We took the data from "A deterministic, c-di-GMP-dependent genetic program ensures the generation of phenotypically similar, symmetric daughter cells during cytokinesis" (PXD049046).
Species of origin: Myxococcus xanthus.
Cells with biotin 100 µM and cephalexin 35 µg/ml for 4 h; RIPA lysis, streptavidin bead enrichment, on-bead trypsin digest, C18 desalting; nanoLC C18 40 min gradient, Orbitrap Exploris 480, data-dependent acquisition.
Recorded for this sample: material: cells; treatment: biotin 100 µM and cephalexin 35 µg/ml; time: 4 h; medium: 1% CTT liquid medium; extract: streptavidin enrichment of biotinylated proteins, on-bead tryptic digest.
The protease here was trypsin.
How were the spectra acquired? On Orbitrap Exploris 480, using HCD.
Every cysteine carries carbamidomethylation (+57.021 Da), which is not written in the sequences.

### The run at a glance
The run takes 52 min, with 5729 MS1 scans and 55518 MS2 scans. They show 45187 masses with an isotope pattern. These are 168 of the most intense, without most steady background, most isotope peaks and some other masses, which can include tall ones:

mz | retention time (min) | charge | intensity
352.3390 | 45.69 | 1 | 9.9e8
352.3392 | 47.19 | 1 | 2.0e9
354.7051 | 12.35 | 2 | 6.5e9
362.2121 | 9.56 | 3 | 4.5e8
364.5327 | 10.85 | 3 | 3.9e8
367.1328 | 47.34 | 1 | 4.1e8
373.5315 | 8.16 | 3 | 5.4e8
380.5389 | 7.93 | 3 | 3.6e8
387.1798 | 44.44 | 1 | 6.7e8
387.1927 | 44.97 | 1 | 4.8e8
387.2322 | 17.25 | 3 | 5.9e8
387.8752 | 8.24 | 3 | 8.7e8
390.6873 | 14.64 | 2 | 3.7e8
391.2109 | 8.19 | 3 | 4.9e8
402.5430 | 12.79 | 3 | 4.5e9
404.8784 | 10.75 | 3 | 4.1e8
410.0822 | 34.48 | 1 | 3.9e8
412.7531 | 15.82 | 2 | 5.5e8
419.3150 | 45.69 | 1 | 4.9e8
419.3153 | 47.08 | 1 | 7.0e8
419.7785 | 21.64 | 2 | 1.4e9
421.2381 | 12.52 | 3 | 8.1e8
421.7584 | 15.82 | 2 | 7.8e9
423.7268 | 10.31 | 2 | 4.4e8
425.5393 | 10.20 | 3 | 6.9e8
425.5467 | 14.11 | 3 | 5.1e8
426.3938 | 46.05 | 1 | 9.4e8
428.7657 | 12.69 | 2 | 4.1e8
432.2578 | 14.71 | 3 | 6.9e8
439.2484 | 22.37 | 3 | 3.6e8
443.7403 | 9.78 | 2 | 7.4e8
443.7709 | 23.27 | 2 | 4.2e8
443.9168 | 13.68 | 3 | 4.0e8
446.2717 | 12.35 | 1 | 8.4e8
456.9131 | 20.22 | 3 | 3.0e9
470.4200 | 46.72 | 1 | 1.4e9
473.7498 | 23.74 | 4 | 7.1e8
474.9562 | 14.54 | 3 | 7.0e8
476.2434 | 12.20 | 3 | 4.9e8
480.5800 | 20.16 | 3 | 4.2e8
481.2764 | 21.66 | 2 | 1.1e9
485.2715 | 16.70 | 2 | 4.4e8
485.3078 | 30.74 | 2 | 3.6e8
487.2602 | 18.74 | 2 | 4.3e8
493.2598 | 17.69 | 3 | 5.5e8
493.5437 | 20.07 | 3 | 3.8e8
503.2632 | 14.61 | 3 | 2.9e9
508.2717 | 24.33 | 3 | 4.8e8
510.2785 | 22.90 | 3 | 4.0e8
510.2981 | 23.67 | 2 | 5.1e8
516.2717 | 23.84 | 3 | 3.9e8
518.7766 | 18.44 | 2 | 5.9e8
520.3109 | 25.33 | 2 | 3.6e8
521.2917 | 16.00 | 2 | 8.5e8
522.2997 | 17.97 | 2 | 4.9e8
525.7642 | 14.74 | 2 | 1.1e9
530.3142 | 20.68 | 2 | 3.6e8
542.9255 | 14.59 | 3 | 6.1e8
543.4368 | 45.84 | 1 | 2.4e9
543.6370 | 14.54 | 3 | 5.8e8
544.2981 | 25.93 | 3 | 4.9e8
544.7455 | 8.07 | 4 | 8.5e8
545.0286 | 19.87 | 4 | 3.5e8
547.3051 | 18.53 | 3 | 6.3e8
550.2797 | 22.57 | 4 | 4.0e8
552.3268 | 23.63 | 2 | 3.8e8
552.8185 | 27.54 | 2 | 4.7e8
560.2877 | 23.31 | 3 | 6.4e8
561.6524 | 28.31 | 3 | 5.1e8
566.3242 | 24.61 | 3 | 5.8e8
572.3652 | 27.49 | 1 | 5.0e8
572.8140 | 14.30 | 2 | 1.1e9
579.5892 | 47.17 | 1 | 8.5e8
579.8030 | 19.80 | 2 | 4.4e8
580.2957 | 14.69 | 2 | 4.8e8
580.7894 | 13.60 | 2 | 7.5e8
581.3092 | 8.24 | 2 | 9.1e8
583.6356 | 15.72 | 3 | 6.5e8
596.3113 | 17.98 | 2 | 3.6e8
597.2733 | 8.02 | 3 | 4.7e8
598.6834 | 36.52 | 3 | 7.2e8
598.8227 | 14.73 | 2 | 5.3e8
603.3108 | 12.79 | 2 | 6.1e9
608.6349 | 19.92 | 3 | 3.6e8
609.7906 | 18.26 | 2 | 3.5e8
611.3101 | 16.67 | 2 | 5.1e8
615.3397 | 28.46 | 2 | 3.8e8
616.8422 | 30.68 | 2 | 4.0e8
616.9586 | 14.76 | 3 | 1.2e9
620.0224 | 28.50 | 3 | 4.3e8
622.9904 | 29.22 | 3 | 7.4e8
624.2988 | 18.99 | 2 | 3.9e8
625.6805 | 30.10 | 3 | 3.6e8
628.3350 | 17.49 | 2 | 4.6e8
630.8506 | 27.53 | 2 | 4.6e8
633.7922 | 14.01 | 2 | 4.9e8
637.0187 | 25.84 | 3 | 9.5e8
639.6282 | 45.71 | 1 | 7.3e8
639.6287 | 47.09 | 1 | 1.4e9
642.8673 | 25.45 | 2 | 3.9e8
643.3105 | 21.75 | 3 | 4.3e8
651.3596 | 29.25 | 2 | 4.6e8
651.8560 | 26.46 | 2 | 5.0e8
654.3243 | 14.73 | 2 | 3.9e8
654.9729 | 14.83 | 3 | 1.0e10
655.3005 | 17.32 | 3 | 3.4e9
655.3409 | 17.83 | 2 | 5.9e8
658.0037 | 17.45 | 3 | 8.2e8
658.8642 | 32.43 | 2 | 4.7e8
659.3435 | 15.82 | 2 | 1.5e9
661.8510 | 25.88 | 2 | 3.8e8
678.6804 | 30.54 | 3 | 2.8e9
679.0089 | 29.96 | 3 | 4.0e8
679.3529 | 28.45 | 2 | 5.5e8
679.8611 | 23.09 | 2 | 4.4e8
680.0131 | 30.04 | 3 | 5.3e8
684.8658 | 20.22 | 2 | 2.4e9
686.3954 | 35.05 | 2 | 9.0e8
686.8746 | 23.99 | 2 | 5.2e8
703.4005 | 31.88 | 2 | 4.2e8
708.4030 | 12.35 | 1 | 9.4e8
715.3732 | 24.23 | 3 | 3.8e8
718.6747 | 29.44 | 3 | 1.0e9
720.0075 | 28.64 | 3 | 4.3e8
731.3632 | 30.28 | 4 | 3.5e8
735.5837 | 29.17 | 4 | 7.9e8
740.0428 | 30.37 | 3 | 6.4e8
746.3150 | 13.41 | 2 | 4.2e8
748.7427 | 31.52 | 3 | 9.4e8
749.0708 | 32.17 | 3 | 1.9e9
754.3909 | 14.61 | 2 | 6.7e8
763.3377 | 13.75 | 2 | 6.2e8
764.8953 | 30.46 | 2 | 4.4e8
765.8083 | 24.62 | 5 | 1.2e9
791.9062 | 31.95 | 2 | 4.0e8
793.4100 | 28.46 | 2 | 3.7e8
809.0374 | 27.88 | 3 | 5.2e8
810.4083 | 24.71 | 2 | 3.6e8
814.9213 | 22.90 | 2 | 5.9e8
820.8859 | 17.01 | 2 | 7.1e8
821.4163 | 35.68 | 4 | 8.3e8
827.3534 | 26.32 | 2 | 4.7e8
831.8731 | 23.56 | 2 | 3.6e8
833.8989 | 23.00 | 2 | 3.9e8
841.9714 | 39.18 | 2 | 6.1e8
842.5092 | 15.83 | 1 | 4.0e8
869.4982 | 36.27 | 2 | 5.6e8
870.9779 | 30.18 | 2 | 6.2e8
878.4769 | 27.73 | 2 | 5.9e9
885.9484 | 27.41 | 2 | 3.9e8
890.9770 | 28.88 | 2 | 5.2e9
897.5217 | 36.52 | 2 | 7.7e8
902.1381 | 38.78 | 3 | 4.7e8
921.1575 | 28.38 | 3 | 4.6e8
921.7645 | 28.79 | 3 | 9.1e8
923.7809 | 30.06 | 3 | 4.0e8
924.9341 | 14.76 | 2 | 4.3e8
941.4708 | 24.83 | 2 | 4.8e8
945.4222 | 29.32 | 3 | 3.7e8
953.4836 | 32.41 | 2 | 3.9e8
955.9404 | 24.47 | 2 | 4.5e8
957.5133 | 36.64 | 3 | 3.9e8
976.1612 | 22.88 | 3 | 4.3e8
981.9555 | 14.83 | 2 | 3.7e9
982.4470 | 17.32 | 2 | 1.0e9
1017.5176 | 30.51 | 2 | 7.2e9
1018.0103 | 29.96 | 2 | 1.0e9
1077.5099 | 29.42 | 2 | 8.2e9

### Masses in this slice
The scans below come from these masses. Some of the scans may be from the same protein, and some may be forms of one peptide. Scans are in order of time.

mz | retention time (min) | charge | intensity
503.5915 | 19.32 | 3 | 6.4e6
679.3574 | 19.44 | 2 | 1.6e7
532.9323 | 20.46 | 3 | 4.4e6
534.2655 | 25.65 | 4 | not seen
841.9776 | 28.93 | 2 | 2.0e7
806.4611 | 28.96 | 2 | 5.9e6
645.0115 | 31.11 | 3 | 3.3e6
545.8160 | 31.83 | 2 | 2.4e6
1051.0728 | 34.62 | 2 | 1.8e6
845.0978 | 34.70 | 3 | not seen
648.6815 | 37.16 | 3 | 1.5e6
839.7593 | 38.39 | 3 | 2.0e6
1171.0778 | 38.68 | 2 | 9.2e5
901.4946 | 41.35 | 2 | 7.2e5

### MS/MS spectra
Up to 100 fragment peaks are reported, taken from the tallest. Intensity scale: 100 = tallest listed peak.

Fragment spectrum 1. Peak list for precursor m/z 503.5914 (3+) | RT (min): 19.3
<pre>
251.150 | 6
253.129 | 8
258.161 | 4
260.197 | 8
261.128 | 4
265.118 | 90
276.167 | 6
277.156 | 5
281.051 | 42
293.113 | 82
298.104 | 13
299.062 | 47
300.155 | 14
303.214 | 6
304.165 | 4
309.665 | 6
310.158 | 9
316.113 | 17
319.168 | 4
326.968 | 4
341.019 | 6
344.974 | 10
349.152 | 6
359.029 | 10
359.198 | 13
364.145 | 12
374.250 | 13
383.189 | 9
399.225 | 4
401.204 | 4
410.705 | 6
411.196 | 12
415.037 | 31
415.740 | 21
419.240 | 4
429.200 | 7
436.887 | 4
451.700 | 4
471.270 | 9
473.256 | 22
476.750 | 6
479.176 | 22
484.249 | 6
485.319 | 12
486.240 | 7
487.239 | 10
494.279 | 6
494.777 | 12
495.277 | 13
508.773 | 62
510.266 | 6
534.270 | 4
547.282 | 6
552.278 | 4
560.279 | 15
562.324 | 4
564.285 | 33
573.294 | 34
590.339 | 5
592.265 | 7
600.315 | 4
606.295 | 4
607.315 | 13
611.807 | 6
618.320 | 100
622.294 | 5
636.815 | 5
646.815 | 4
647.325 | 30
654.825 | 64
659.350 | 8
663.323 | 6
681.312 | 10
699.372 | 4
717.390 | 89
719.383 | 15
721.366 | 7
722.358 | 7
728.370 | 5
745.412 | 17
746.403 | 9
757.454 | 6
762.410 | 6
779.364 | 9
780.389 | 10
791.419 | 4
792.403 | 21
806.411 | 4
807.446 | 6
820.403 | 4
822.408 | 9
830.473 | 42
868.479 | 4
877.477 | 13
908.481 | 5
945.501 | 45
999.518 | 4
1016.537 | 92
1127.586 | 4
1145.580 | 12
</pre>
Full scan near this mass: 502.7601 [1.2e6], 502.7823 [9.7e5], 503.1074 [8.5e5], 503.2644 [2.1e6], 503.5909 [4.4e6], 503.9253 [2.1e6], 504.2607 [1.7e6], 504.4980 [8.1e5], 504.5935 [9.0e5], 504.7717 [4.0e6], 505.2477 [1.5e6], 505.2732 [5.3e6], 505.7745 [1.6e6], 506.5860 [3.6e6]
Best match: no reliable match

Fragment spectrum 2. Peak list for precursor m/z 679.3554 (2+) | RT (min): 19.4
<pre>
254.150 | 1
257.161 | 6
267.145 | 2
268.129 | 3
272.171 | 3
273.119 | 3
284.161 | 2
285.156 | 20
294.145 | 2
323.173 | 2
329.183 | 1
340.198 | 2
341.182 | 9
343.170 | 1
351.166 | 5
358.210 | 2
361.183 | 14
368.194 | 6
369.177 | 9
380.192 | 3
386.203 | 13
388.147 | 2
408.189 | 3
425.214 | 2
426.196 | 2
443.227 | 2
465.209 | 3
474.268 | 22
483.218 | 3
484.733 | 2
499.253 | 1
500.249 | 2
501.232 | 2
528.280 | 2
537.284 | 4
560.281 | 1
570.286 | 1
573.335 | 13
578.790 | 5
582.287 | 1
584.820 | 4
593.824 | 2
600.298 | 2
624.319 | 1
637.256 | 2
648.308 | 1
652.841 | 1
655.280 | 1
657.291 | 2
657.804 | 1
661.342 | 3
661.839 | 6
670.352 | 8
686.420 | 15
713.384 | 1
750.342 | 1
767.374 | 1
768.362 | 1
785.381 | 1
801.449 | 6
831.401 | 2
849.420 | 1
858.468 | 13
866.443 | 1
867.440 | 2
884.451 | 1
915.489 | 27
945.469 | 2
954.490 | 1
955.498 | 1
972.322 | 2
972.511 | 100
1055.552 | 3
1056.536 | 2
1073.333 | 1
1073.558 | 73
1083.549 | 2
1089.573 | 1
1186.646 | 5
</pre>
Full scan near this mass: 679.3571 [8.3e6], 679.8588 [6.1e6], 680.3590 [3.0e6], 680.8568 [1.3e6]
Best match: GNLTGGGDLVIEGR - almost certain, 99%
From: Bactofilin BacN (bacN, Q1D3H0)
Assigned peaks: a3+ 257.161, b3-H2O+ 267.145, b3-NH3+ 268.129, internal-TGGG 273.119, b3+ 285.156, internal-NLT 329.183, y3-H2O+ 343.170, a4+ 358.210, y3+ 361.183, b4-H2O+ 368.194, b4-NH3+ 369.177, b4+ 386.203, b5-H2O+ 425.214, b5-NH3+ 426.196, b5+ 443.227, y4+ 474.268, b6-NH3+ 483.218, b6+ 500.249, y11-H2O++ 528.280, y11++ 537.284, y5+ 573.335, y12-H2O++ 584.820, y12++ 593.824, p-H2O++ 670.352, y6+ 686.420, b9-H2O+ 767.374, b9+ 785.381, y7+ 801.449, y8+ 858.468, b10-H2O+ 866.443, b10+ 884.451, y9+ 915.489, y10+ 972.511, y11-H2O+ 1055.552, y11-NH3+ 1056.536, y11+ 1073.558, y12+ 1186.646

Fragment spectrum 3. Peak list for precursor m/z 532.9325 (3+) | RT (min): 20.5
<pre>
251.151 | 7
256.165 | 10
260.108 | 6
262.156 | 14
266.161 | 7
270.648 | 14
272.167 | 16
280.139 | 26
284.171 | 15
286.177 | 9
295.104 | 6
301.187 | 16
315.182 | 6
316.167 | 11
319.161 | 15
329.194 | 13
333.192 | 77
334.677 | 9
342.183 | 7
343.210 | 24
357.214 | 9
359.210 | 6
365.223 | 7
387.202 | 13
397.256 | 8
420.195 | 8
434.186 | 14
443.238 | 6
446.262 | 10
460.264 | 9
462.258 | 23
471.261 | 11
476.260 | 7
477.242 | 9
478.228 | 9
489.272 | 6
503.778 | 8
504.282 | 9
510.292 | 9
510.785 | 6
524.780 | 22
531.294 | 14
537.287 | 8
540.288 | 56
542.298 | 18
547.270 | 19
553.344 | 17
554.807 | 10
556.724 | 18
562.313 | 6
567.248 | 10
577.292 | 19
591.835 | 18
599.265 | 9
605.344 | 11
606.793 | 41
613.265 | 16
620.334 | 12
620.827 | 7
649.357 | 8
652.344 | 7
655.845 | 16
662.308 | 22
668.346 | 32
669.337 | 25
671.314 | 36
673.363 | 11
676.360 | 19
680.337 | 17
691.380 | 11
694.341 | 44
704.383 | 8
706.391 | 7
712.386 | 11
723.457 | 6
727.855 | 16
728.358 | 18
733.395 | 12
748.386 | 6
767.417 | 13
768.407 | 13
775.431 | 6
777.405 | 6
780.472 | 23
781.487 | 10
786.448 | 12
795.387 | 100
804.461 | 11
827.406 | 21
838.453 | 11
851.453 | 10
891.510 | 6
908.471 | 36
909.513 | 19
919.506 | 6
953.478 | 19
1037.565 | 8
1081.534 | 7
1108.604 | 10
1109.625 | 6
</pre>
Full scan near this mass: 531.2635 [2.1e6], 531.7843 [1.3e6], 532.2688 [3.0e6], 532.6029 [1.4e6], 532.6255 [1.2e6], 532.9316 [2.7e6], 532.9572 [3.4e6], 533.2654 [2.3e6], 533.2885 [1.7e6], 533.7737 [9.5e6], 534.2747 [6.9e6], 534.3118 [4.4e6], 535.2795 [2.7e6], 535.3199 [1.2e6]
Best match: AALEMQDAVHELNR - almost certain, 99%
From: Cyclase (BHS09_19440, A0AAE6KT34)
Assigned peaks: b3+ 256.165, y5++ 334.677, y8++ 477.242, y10++ 606.793, y11-H2O++ 662.308, y5+ 668.346, y11++ 671.314, y12++ 727.855, y12++ isotope 728.358, y6+ 767.417, y7+ 838.453, y8+ 953.478, y9+ 1081.534
Looks chimeric with: TAIAMAQEGGIGVIHK (3+), giving y2+ 284.171, b3+ 286.177, b4+ 357.214, y3+ 397.256, y5+ 553.344, y8+ 780.472, y9+ 909.513, y10+ 1037.565, y11+ 1108.604

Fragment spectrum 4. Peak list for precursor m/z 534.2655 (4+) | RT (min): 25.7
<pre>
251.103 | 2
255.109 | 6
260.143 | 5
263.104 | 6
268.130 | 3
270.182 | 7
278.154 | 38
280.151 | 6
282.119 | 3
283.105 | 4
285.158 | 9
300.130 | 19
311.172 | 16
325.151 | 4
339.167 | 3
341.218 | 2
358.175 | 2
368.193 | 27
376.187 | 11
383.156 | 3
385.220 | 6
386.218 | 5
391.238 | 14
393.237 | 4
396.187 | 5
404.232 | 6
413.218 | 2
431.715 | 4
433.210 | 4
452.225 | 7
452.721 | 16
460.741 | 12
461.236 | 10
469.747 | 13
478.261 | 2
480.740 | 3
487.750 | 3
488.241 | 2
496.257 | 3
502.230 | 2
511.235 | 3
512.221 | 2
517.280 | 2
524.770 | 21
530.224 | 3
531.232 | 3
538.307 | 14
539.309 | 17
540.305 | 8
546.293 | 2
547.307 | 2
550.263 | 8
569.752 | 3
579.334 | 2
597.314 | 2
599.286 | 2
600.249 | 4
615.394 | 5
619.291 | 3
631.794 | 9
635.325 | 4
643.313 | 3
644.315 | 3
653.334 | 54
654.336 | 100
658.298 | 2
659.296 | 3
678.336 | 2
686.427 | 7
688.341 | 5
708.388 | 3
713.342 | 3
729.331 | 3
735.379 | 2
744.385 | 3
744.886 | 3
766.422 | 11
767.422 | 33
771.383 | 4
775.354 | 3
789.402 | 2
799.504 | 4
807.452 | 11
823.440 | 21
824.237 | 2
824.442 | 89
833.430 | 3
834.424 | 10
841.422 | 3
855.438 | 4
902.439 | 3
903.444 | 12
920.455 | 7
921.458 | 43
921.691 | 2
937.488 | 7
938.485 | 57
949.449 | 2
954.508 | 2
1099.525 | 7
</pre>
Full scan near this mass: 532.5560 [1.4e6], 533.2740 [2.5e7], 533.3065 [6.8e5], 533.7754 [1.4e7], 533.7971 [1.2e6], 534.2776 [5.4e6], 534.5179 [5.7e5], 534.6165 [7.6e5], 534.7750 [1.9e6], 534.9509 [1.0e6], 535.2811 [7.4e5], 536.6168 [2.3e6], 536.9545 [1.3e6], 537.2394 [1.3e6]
Best match: unassigned
A peptide near this m/z would explain some peaks: GANGIDFLMK (2+), giving y2+ 278.154, b4+ 300.130, y3+ 391.238, y4+ 538.307, y5+ 653.334, y6+ 766.422, y7+ 823.440, y8+ 937.488

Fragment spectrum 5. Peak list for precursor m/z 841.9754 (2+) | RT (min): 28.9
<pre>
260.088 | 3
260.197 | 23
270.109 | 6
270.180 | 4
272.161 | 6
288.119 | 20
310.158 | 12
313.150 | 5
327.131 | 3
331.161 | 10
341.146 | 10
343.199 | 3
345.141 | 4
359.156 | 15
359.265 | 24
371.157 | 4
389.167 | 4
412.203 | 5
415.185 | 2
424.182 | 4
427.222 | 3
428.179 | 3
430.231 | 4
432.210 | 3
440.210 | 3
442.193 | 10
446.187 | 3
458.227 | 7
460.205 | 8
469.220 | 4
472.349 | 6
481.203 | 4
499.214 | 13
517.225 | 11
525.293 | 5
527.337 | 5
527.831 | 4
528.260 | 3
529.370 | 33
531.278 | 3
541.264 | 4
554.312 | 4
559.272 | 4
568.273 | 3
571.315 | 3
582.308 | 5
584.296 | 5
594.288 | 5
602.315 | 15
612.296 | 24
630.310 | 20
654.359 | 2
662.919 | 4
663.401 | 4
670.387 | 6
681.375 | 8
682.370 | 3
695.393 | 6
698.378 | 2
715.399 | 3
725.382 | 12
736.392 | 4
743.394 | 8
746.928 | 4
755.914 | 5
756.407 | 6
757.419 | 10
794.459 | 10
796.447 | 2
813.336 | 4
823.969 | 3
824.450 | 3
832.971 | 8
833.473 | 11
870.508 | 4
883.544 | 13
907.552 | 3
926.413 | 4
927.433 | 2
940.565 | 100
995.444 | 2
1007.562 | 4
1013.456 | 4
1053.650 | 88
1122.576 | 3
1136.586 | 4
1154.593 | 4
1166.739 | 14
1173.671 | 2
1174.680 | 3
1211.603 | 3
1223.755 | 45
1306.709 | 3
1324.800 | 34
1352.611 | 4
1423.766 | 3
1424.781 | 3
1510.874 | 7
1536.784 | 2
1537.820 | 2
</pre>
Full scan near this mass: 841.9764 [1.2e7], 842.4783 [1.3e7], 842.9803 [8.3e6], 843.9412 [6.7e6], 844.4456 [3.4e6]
Best match: ATGETGIIGK[+226.0776]GIVIK - highly likely, 90%
From: Bactofilin BacN (bacN, Q1D3H0)
Assigned peaks: y2+ 260.197, internal-TGE-H2O 270.109, internal-GIV 270.180, internal-TGI 272.161, internal-TGE 288.119, a4+ 331.161, b4-H2O+ 341.146, internal-GETG 345.141, b4+ 359.156, y3+ 359.265, internal-TGET 389.167, internal-GK[+226.0776] 412.203, a5+ 432.210, b5-H2O+ 442.193, b5+ 460.205, internal-GK[+226.0776]G 469.220, y4+ 472.349, b6-H2O+ 499.214, b6+ 517.225, y5+ 529.370, internal-IGK[+226.0776]G 582.308, a7+ 602.315, b7-H2O+ 612.296, b7+ 630.310, a8+ 715.399, b8-H2O+ 725.382, b8+ 743.394, y13-H2O++ 746.928, p-H2O++ 832.971, p-NH3++ 833.473, y6+ 883.544, y7+ 940.565, y8+ 1053.650, b10-H2O+ 1136.586, b10+ 1154.593, y9+ 1166.739, b11+ 1211.603, y10+ 1223.755, y11+ 1324.800, b13+ 1423.766, b13+ isotope 1424.781, y13+ 1510.874

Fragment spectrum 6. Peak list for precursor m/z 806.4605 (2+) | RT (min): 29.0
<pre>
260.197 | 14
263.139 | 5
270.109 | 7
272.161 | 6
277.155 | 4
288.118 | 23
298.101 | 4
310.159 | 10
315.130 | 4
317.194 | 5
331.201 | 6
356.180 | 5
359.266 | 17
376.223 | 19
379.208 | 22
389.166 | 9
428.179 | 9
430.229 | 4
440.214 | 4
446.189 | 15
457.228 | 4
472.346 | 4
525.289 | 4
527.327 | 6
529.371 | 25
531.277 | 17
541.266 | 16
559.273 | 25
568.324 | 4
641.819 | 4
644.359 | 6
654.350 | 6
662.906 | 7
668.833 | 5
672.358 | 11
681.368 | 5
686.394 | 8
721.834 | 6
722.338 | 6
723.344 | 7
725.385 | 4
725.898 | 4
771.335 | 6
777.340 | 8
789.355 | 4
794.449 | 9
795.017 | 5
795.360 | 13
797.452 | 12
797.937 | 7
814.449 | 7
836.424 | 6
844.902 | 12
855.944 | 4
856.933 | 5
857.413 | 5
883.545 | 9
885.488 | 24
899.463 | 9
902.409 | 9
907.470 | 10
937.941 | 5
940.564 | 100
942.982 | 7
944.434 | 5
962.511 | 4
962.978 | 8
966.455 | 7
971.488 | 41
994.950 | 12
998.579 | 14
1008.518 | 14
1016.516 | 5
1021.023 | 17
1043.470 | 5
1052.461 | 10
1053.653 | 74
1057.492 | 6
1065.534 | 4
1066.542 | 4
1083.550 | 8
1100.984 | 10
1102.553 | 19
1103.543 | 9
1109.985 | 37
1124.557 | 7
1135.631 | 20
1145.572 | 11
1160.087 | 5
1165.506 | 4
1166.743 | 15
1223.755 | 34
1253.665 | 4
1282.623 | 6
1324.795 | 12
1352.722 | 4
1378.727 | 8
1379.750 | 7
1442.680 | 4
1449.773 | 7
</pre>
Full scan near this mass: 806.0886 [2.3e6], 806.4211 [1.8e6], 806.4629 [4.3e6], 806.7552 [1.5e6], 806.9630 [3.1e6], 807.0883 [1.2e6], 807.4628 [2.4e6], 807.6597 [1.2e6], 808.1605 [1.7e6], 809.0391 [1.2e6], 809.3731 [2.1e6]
Relative to scan 5, this peptide measures about 71.03 Da lighter. Recurring here: scan 5's y4+, y5+, y6+, y7+, y8+, y9+, y10+ and y11+. Shifted by that mass: scan 5's b4+ to 288.118 (b3+ here), b5+ to 389.166 (b4+ here), b6+ to 446.189 (b5+ here), b7+ to 559.273 (b6+ here), b8+ to 672.358 (b7+ here).
Best match: TGETGIIGK[+226.0776]GIVIK - highly likely, 90%
From: Bactofilin BacN (bacN, Q1D3H0)
Assigned peaks: y2+ 260.197, b3-H2O+ 270.109, internal-TGI 272.161, b3+ 288.118, y3+ 359.266, b4+ 389.166, b5-H2O+ 428.179, b5+ 446.189, y4+ 472.346, internal-IGK[+226.0776] 525.289, y8++ 527.327, y5+ 529.371, a6+ 531.277, b6-H2O+ 541.266, b6+ 559.273, a7+ 644.359, b7-H2O+ 654.350, y11++ 662.906, b7+ 672.358, p-H2O++ 797.452, p-NH3++ 797.937, y6+ 883.545, y7+ 940.564, y8+ 1053.653, b9-H2O+ 1065.534, b9-H2O+ isotope 1066.542, b9+ 1083.550, y9+ 1166.743, y10+ 1223.755, b11+ 1253.665, y11+ 1324.795, b12+ 1352.722

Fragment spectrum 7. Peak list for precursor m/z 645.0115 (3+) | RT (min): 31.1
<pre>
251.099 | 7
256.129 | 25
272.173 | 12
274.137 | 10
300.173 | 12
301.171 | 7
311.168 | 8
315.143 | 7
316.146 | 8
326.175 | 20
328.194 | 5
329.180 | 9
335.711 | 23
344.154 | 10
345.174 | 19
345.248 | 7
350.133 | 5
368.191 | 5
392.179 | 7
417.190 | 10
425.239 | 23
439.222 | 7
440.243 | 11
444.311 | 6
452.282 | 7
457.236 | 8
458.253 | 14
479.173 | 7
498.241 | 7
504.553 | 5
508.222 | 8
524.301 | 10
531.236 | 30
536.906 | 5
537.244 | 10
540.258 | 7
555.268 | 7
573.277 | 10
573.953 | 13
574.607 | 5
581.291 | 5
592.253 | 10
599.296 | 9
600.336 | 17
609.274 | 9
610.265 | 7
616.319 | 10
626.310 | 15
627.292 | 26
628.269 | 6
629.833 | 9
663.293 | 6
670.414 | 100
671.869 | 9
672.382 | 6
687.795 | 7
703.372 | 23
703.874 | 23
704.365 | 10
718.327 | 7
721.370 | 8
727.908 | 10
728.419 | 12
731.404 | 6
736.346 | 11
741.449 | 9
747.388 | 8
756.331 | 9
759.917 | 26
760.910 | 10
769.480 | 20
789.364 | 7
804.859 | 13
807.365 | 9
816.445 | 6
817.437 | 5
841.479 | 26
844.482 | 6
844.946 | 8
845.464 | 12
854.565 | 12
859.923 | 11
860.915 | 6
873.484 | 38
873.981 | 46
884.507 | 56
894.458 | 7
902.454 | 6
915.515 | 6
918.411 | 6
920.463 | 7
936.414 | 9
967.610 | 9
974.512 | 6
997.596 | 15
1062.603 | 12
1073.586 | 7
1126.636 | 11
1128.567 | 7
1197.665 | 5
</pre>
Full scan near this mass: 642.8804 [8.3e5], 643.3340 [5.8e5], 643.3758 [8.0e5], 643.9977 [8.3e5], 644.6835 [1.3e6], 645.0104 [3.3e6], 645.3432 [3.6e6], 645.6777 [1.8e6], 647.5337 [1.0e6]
Best match: SSVALDYAEIDVPEVVVK - almost certain, 99%
From: D-lysine 5,6-aminomutase, beta subunit (kamE, Q1D464)
Assigned peaks: b3-H2O+ 256.129, b3+ 274.137, y6++ 335.711, b4+ 345.174, y3+ 345.248, internal-DYA 350.133, internal-LDY 392.179, internal-IDVP 425.239, b5-H2O+ 440.243, y4+ 444.311, b5+ 458.253, internal-DYAE 479.173, internal-PEVVV 524.301, b6-H2O+ 555.268, b6+ 573.277, y6+ 670.414, y12-H2O++ 671.869, b7-H2O+ 718.327, b7+ 736.346, y7+ 769.480, b8-H2O+ 789.364, y8+ 884.507, b9-H2O+ 918.411, b9+ 936.414, y9+ 997.596, y10+ 1126.636, y11+ 1197.665

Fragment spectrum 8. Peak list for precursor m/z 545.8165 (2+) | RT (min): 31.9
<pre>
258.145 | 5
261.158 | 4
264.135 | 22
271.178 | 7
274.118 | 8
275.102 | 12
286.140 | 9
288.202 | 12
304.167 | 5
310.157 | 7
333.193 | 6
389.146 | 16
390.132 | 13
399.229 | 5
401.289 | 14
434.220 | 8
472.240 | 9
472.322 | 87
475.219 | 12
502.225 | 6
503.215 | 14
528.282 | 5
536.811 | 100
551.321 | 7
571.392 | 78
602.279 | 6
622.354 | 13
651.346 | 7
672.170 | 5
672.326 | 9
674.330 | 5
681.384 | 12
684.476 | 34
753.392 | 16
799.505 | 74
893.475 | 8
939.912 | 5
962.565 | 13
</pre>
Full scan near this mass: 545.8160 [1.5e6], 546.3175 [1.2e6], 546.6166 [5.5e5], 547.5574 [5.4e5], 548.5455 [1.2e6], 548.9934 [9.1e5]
Best match: QYDLVALLR - almost certain, 99%
From: Phosphotransferase (HNV28_11490, A0A7Y4MQX5)
Assigned peaks: a2+ 264.135, y2-NH3+ 271.178, b2-H2O+ 274.118, b2-NH3+ 275.102, y2+ 288.202, b3-H2O+ 389.146, b3-NH3+ 390.132, y3+ 401.289, y4+ 472.322, b4-H2O+ 502.225, b4-NH3+ 503.215, p-H2O++ 536.811, y5+ 571.392, b5-NH3+ 602.279, y6+ 684.476, y7+ 799.505, y8+ 962.565

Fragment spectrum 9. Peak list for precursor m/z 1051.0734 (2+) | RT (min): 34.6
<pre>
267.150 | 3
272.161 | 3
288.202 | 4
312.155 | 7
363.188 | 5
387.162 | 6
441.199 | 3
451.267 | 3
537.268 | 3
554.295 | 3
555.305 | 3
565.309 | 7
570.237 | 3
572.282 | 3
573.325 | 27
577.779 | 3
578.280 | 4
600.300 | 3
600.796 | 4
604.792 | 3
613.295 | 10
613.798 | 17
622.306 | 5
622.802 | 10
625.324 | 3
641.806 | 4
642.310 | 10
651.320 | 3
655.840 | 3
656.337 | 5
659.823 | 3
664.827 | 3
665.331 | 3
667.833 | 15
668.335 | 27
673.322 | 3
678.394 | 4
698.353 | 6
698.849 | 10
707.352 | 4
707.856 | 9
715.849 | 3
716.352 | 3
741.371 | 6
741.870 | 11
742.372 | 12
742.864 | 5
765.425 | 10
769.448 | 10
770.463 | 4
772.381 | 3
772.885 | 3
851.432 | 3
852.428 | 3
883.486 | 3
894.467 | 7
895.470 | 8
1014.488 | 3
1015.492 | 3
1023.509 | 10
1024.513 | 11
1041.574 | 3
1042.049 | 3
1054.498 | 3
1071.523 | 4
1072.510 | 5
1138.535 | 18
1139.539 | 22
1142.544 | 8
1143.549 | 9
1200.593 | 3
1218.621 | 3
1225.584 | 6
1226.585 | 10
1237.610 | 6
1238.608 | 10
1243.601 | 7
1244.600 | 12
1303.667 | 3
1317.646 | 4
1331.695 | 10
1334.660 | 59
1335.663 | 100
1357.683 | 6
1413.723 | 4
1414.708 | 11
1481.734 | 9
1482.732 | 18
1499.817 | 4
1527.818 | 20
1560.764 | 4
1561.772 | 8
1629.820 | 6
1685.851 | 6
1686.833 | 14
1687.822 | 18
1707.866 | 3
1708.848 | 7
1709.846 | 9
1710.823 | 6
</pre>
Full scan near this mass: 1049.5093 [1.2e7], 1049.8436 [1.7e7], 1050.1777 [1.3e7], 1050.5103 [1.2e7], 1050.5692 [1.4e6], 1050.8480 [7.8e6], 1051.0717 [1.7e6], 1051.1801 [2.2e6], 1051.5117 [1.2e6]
Best match: RDDGVVQLSFTLPVPLSEK picked at isotope +1 - about even, 45%
From: D-lysine 5,6-aminomutase, beta subunit (kamE, Q1D464), if the peptide is right
Assigned peaks: y3+ 363.188, b3+ 387.162, y5+ 573.325, y7+ 769.448, p-H2O++ 1041.574, p-NH3++ 1042.049, b11-H2O+ 1200.593, b11+ 1218.621, b12+ 1331.695, a14+ 1499.817, b14+ 1527.818

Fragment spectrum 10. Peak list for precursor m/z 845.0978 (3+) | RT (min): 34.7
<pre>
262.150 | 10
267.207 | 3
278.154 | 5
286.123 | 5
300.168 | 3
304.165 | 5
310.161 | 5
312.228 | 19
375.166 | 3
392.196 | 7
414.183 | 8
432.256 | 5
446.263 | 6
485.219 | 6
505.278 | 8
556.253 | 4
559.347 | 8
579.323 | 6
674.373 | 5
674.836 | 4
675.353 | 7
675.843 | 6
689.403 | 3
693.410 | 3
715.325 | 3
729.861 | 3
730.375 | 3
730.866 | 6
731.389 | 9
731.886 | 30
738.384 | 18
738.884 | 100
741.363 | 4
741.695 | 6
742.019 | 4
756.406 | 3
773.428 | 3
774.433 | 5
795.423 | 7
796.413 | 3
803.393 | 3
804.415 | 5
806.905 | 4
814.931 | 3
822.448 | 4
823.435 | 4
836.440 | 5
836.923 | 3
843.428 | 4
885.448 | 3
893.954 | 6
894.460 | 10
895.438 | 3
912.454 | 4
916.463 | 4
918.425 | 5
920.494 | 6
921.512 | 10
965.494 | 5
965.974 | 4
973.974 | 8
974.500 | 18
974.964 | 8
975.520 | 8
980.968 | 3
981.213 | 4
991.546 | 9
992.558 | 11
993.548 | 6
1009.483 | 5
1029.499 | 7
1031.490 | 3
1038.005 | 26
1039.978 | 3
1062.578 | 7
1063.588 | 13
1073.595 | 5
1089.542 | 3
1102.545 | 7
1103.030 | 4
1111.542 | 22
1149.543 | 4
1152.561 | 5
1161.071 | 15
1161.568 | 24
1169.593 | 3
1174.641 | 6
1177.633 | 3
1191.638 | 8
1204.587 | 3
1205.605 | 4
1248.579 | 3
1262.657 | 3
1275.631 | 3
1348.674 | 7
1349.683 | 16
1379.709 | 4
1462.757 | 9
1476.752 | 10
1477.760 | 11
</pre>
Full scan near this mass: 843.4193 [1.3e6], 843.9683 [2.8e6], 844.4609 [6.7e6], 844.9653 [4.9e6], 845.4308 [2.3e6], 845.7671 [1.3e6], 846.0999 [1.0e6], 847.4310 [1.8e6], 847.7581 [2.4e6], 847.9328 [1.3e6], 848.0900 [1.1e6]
Best match: IVVFGACTGTDTHTVGIDAILNMK - almost certain, 99%
From: D-lysine 5,6-aminomutase, beta subunit (kamE, Q1D464)
Assigned peaks: y2+ 278.154, internal-VFG 304.165, b3+ 312.228, y3-NH3+ 375.166, y3+ 392.196, y4+ 505.278, y11-NH3++ 579.323, y6+ 689.403, y7+ 804.415, y15++ 814.931, y16++ 843.428, y17-NH3++ 885.448, y17++ 893.954, y17++ isotope 894.460, y18++ 973.974, y19++ 1009.483, y20-NH3++ 1029.499, y20++ 1038.005, y10+ 1073.595, y21-H2O++ 1102.545, y21-NH3++ 1103.030, y21++ 1111.542, y22-NH3++ 1152.561, y22++ 1161.071, y22++ isotope 1161.568, y11+ 1174.641, b12-H2O+ 1204.587
Looks chimeric with: VLPGMQAAFVDIGLEK (2+), giving y4+ 446.263, y5+ 559.347, y6+ 674.373, y9+ 991.546, y10+ 1062.578

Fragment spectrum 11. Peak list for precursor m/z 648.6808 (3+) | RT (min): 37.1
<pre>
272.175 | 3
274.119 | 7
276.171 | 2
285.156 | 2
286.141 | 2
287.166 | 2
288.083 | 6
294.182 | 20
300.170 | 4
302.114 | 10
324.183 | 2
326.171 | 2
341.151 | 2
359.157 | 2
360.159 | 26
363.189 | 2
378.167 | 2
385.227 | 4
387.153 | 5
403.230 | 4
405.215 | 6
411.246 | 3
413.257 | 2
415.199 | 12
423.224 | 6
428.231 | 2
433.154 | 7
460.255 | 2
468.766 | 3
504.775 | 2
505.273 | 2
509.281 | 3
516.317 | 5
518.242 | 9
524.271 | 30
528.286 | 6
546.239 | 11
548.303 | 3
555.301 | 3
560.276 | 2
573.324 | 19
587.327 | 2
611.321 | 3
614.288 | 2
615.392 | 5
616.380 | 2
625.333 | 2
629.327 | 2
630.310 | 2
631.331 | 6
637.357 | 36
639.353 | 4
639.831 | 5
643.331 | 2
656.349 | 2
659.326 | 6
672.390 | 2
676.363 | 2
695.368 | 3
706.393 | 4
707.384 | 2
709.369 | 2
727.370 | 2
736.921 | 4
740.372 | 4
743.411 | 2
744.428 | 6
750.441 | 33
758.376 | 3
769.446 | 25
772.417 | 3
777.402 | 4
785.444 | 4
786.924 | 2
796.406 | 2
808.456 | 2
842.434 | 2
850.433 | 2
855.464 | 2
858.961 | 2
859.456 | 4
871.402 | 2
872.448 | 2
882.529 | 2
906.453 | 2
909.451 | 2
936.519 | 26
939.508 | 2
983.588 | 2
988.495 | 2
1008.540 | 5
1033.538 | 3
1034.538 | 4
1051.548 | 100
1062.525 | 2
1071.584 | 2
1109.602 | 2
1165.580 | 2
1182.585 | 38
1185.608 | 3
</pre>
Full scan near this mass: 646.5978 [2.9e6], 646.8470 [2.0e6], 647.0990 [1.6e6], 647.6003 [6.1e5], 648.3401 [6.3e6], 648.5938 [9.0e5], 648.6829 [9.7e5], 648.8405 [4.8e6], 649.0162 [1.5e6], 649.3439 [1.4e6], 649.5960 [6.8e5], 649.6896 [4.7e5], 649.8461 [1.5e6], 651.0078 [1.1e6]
Best match: DDGVVQLSFTLPVPLSEK - highly likely, 90%
From: D-lysine 5,6-aminomutase, beta subunit (kamE, Q1D464)
Assigned peaks: y5++ 287.166, b3+ 288.083, a4+ 359.157, y3+ 363.189, y7++ 385.227, b4+ 387.153, y5+ 573.324, b6+ 614.288, y6+ 672.390, b7+ 727.370, y7+ 769.446, y8+ 882.529, y9+ 983.588, b10+ 1062.525
Looks chimeric with: IMDWLITEFK (2+), giving y2+ 294.182, b3+ 360.159, y3+ 423.224, y4+ 524.271, b4+ 546.239, y5+ 637.357, b5+ 659.326, y6+ 750.441, y7+ 936.519, y8+ 1051.548, y9+ 1182.585

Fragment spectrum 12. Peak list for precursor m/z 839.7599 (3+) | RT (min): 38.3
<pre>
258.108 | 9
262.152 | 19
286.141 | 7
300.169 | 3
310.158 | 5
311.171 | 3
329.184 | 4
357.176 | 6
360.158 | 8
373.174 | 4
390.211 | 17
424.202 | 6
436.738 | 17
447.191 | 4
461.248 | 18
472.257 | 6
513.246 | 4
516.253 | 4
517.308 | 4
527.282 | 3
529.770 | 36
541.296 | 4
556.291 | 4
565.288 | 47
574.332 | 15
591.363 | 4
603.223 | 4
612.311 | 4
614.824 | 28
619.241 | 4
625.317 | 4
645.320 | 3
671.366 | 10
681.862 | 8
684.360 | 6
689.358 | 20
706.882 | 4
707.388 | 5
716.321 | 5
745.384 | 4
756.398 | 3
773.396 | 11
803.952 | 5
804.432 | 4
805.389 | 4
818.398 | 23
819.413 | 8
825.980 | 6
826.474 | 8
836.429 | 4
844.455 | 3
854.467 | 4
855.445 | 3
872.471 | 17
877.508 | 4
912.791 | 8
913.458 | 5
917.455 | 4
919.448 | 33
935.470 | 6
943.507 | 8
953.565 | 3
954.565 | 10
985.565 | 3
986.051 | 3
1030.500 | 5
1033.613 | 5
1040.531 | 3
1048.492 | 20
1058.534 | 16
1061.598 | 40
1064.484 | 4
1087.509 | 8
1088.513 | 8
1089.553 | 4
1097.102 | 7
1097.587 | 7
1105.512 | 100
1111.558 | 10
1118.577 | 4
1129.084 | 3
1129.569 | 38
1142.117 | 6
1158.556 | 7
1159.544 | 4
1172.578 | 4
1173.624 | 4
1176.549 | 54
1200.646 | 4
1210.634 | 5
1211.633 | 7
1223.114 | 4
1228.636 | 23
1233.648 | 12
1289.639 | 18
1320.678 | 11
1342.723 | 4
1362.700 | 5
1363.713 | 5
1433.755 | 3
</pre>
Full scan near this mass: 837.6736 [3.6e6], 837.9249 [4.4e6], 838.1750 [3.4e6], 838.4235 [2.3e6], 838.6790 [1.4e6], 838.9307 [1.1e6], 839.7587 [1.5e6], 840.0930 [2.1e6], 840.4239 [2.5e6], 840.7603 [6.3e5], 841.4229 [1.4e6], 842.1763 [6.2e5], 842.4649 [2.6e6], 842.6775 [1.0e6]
Best match: FLSK[+226.0776]AVADAVIAGETEDLAQSR - less likely, 35%
From: Cyclase (BHS09_19440, A0AAE6KT34), if the peptide is right
Assigned peaks: internal-ADA 258.108, y2+ 262.152, internal-VAD 286.141, internal-AVAD 357.176, y3+ 390.211, b6++ 436.738, y4+ 461.248, b7++ 472.257, internal-SK[+226.0776]A 513.246, b8++ 529.770, b9++ 565.288, y5+ 574.332, b10++ 614.824, y12++ 645.320, b11++ 671.366, b4-H2O+ 684.360, y6+ 689.358, b12++ 706.882, b12++ isotope 707.388, b5+ 773.396, y7+ 818.398, b6-H2O+ 854.467, b6-NH3+ 855.445, b6+ 872.471, y8+ 919.448, b7+ 943.507, b8-H2O+ 1040.531, y9+ 1048.492, b8+ 1058.534, y10-H2O+ 1087.509, y10-H2O+ isotope 1088.513, y10+ 1105.512, b9-H2O+ 1111.558, b9+ 1129.569, y11+ 1176.549, a10+ 1200.646, b10-H2O+ 1210.634, b10-H2O+ isotope 1211.633, b10+ 1228.636, y12+ 1289.639

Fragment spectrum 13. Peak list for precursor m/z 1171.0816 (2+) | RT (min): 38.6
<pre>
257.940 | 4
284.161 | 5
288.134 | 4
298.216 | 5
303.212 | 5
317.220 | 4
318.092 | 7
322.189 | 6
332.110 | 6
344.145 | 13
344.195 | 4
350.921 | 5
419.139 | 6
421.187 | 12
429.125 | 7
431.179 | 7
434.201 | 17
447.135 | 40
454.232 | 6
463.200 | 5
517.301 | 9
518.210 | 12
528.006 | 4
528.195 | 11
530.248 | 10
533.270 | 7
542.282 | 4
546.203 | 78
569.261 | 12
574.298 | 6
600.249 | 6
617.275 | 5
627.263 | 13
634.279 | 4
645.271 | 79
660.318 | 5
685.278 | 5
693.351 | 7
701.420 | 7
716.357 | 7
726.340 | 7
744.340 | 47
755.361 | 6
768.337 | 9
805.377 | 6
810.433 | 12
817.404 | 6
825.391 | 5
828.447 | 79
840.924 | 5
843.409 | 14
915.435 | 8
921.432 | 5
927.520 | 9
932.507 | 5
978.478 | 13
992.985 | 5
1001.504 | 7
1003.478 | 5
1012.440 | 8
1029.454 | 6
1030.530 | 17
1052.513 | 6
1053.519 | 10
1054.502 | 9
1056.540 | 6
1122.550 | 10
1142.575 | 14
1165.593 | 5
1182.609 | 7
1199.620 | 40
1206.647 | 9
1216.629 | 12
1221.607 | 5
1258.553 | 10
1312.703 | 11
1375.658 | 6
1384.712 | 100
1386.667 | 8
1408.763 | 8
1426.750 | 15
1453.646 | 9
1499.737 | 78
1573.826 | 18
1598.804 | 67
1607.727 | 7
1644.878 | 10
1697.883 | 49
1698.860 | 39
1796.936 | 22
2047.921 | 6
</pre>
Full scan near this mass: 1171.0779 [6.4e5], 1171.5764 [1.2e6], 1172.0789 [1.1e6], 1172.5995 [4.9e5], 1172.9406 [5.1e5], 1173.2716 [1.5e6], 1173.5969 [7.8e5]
Best match: YAWFEAFNLGSQVPNEDLIK - highly likely, 90%
From: D-lysine 5,6-aminomutase, beta subunit (kamE, Q1D464)
Assigned peaks: b3+ 421.187, b6+ 768.337, y7-H2O+ 810.433, y7+ 828.447, y8+ 927.520, b8+ 1029.454, y11-NH3+ 1182.609, y11+ 1199.620, y12+ 1312.703, y13-H2O+ 1408.763, y13+ 1426.750, y14+ 1573.826, y15+ 1644.878
Looks chimeric with: DSDEVVVVDPAWDVDAIAEAVK (2+), giving y3+ 317.220, b3+ 318.092, b4+ 447.135, y5+ 517.301, b5+ 546.203, b6+ 645.271, y7+ 701.420, b7+ 744.340, b8+ 843.409, y11+ 1216.629, y13+ 1384.712, y14+ 1499.737, y15+ 1598.804, y16+ 1697.883, y17+ 1796.936

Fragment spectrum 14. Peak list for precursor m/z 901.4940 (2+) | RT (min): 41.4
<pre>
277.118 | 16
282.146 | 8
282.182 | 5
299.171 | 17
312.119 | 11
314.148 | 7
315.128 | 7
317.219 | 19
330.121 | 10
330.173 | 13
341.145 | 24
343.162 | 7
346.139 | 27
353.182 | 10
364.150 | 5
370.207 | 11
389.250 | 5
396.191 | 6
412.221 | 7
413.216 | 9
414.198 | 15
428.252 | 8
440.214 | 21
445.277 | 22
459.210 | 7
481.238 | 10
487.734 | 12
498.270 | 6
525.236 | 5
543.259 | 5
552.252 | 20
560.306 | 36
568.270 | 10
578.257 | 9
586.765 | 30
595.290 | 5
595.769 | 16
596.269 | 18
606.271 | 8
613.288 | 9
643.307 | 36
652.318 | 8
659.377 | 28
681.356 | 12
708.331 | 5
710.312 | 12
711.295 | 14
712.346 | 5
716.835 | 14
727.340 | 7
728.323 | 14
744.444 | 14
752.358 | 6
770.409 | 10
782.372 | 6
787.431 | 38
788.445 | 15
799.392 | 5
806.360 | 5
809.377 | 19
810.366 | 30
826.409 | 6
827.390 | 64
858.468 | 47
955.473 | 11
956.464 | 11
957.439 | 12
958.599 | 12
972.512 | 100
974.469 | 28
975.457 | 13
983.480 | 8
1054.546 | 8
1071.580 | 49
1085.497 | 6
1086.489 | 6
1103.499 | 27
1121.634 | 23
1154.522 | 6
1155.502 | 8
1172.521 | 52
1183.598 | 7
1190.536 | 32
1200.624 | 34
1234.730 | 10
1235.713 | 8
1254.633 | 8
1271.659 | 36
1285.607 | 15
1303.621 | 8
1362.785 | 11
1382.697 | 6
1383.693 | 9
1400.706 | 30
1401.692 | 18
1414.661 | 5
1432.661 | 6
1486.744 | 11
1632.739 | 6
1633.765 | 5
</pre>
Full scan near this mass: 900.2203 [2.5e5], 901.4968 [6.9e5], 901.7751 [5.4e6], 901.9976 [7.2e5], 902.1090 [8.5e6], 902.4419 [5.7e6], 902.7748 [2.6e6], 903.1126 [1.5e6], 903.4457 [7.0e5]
Best match: no confident match
A peptide near this m/z would explain some peaks: QGLAQDDVFESIEAEVNAQVDQAVK (3+), giving b3+ 299.171, y3+ 317.219, b4+ 370.207, y4+ 445.277, b5+ 498.270, y5+ 560.306, y6+ 659.377, b7+ 728.323, y7+ 787.431, b8+ 827.390, y8+ 858.468, y9+ 972.512, y10+ 1071.580, b10+ 1103.499, b11+ 1190.536, y11+ 1200.624, y12+ 1271.659, b12+ 1303.621, y13+ 1400.706, b13+ 1432.661, b15+ 1632.739

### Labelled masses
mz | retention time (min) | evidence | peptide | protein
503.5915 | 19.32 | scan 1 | unknown | -
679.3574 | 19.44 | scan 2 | GNLTGGGDLVIEGR | bacN
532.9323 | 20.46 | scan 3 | AALEMQDAVHELNR | Cyclase (A0AAE6KT34)
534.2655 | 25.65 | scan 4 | unknown | -
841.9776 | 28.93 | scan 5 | ATGETGIIGK[+226.0776]GIVIK | bacN
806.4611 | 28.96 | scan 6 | TGETGIIGK[+226.0776]GIVIK | bacN
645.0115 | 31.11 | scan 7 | SSVALDYAEIDVPEVVVK | kamE
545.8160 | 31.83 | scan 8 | QYDLVALLR | Phosphotransferase (A0A7Y4MQX5)
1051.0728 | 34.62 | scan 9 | RDDGVVQLSFTLPVPLSEK picked at isotope +1 (only a guess) | kamE, if the peptide is right
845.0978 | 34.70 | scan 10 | IVVFGACTGTDTHTVGIDAILNMK | kamE
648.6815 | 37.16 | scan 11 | DDGVVQLSFTLPVPLSEK | kamE
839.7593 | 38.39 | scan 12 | FLSK[+226.0776]AVADAVIAGETEDLAQSR (only a guess) | Cyclase (A0AAE6KT34), if the peptide is right
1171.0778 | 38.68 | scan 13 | YAWFEAFNLGSQVPNEDLIK | kamE
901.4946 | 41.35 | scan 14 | unknown | -

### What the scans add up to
- Scans 2, 5 and 6: 3 peptides of Bactofilin BacN (bacN, Q1D3H0). These scans cover residues 2-30 of its 113 residues.
- Scans 7, 10, 11 and 13: 4 peptides of D-lysine 5,6-aminomutase, beta subunit (kamE, Q1D464). These scans cover residues 17-34, 72-89, 108-131 and 142-161 of its 261 residues. Scan 9 may belong here too.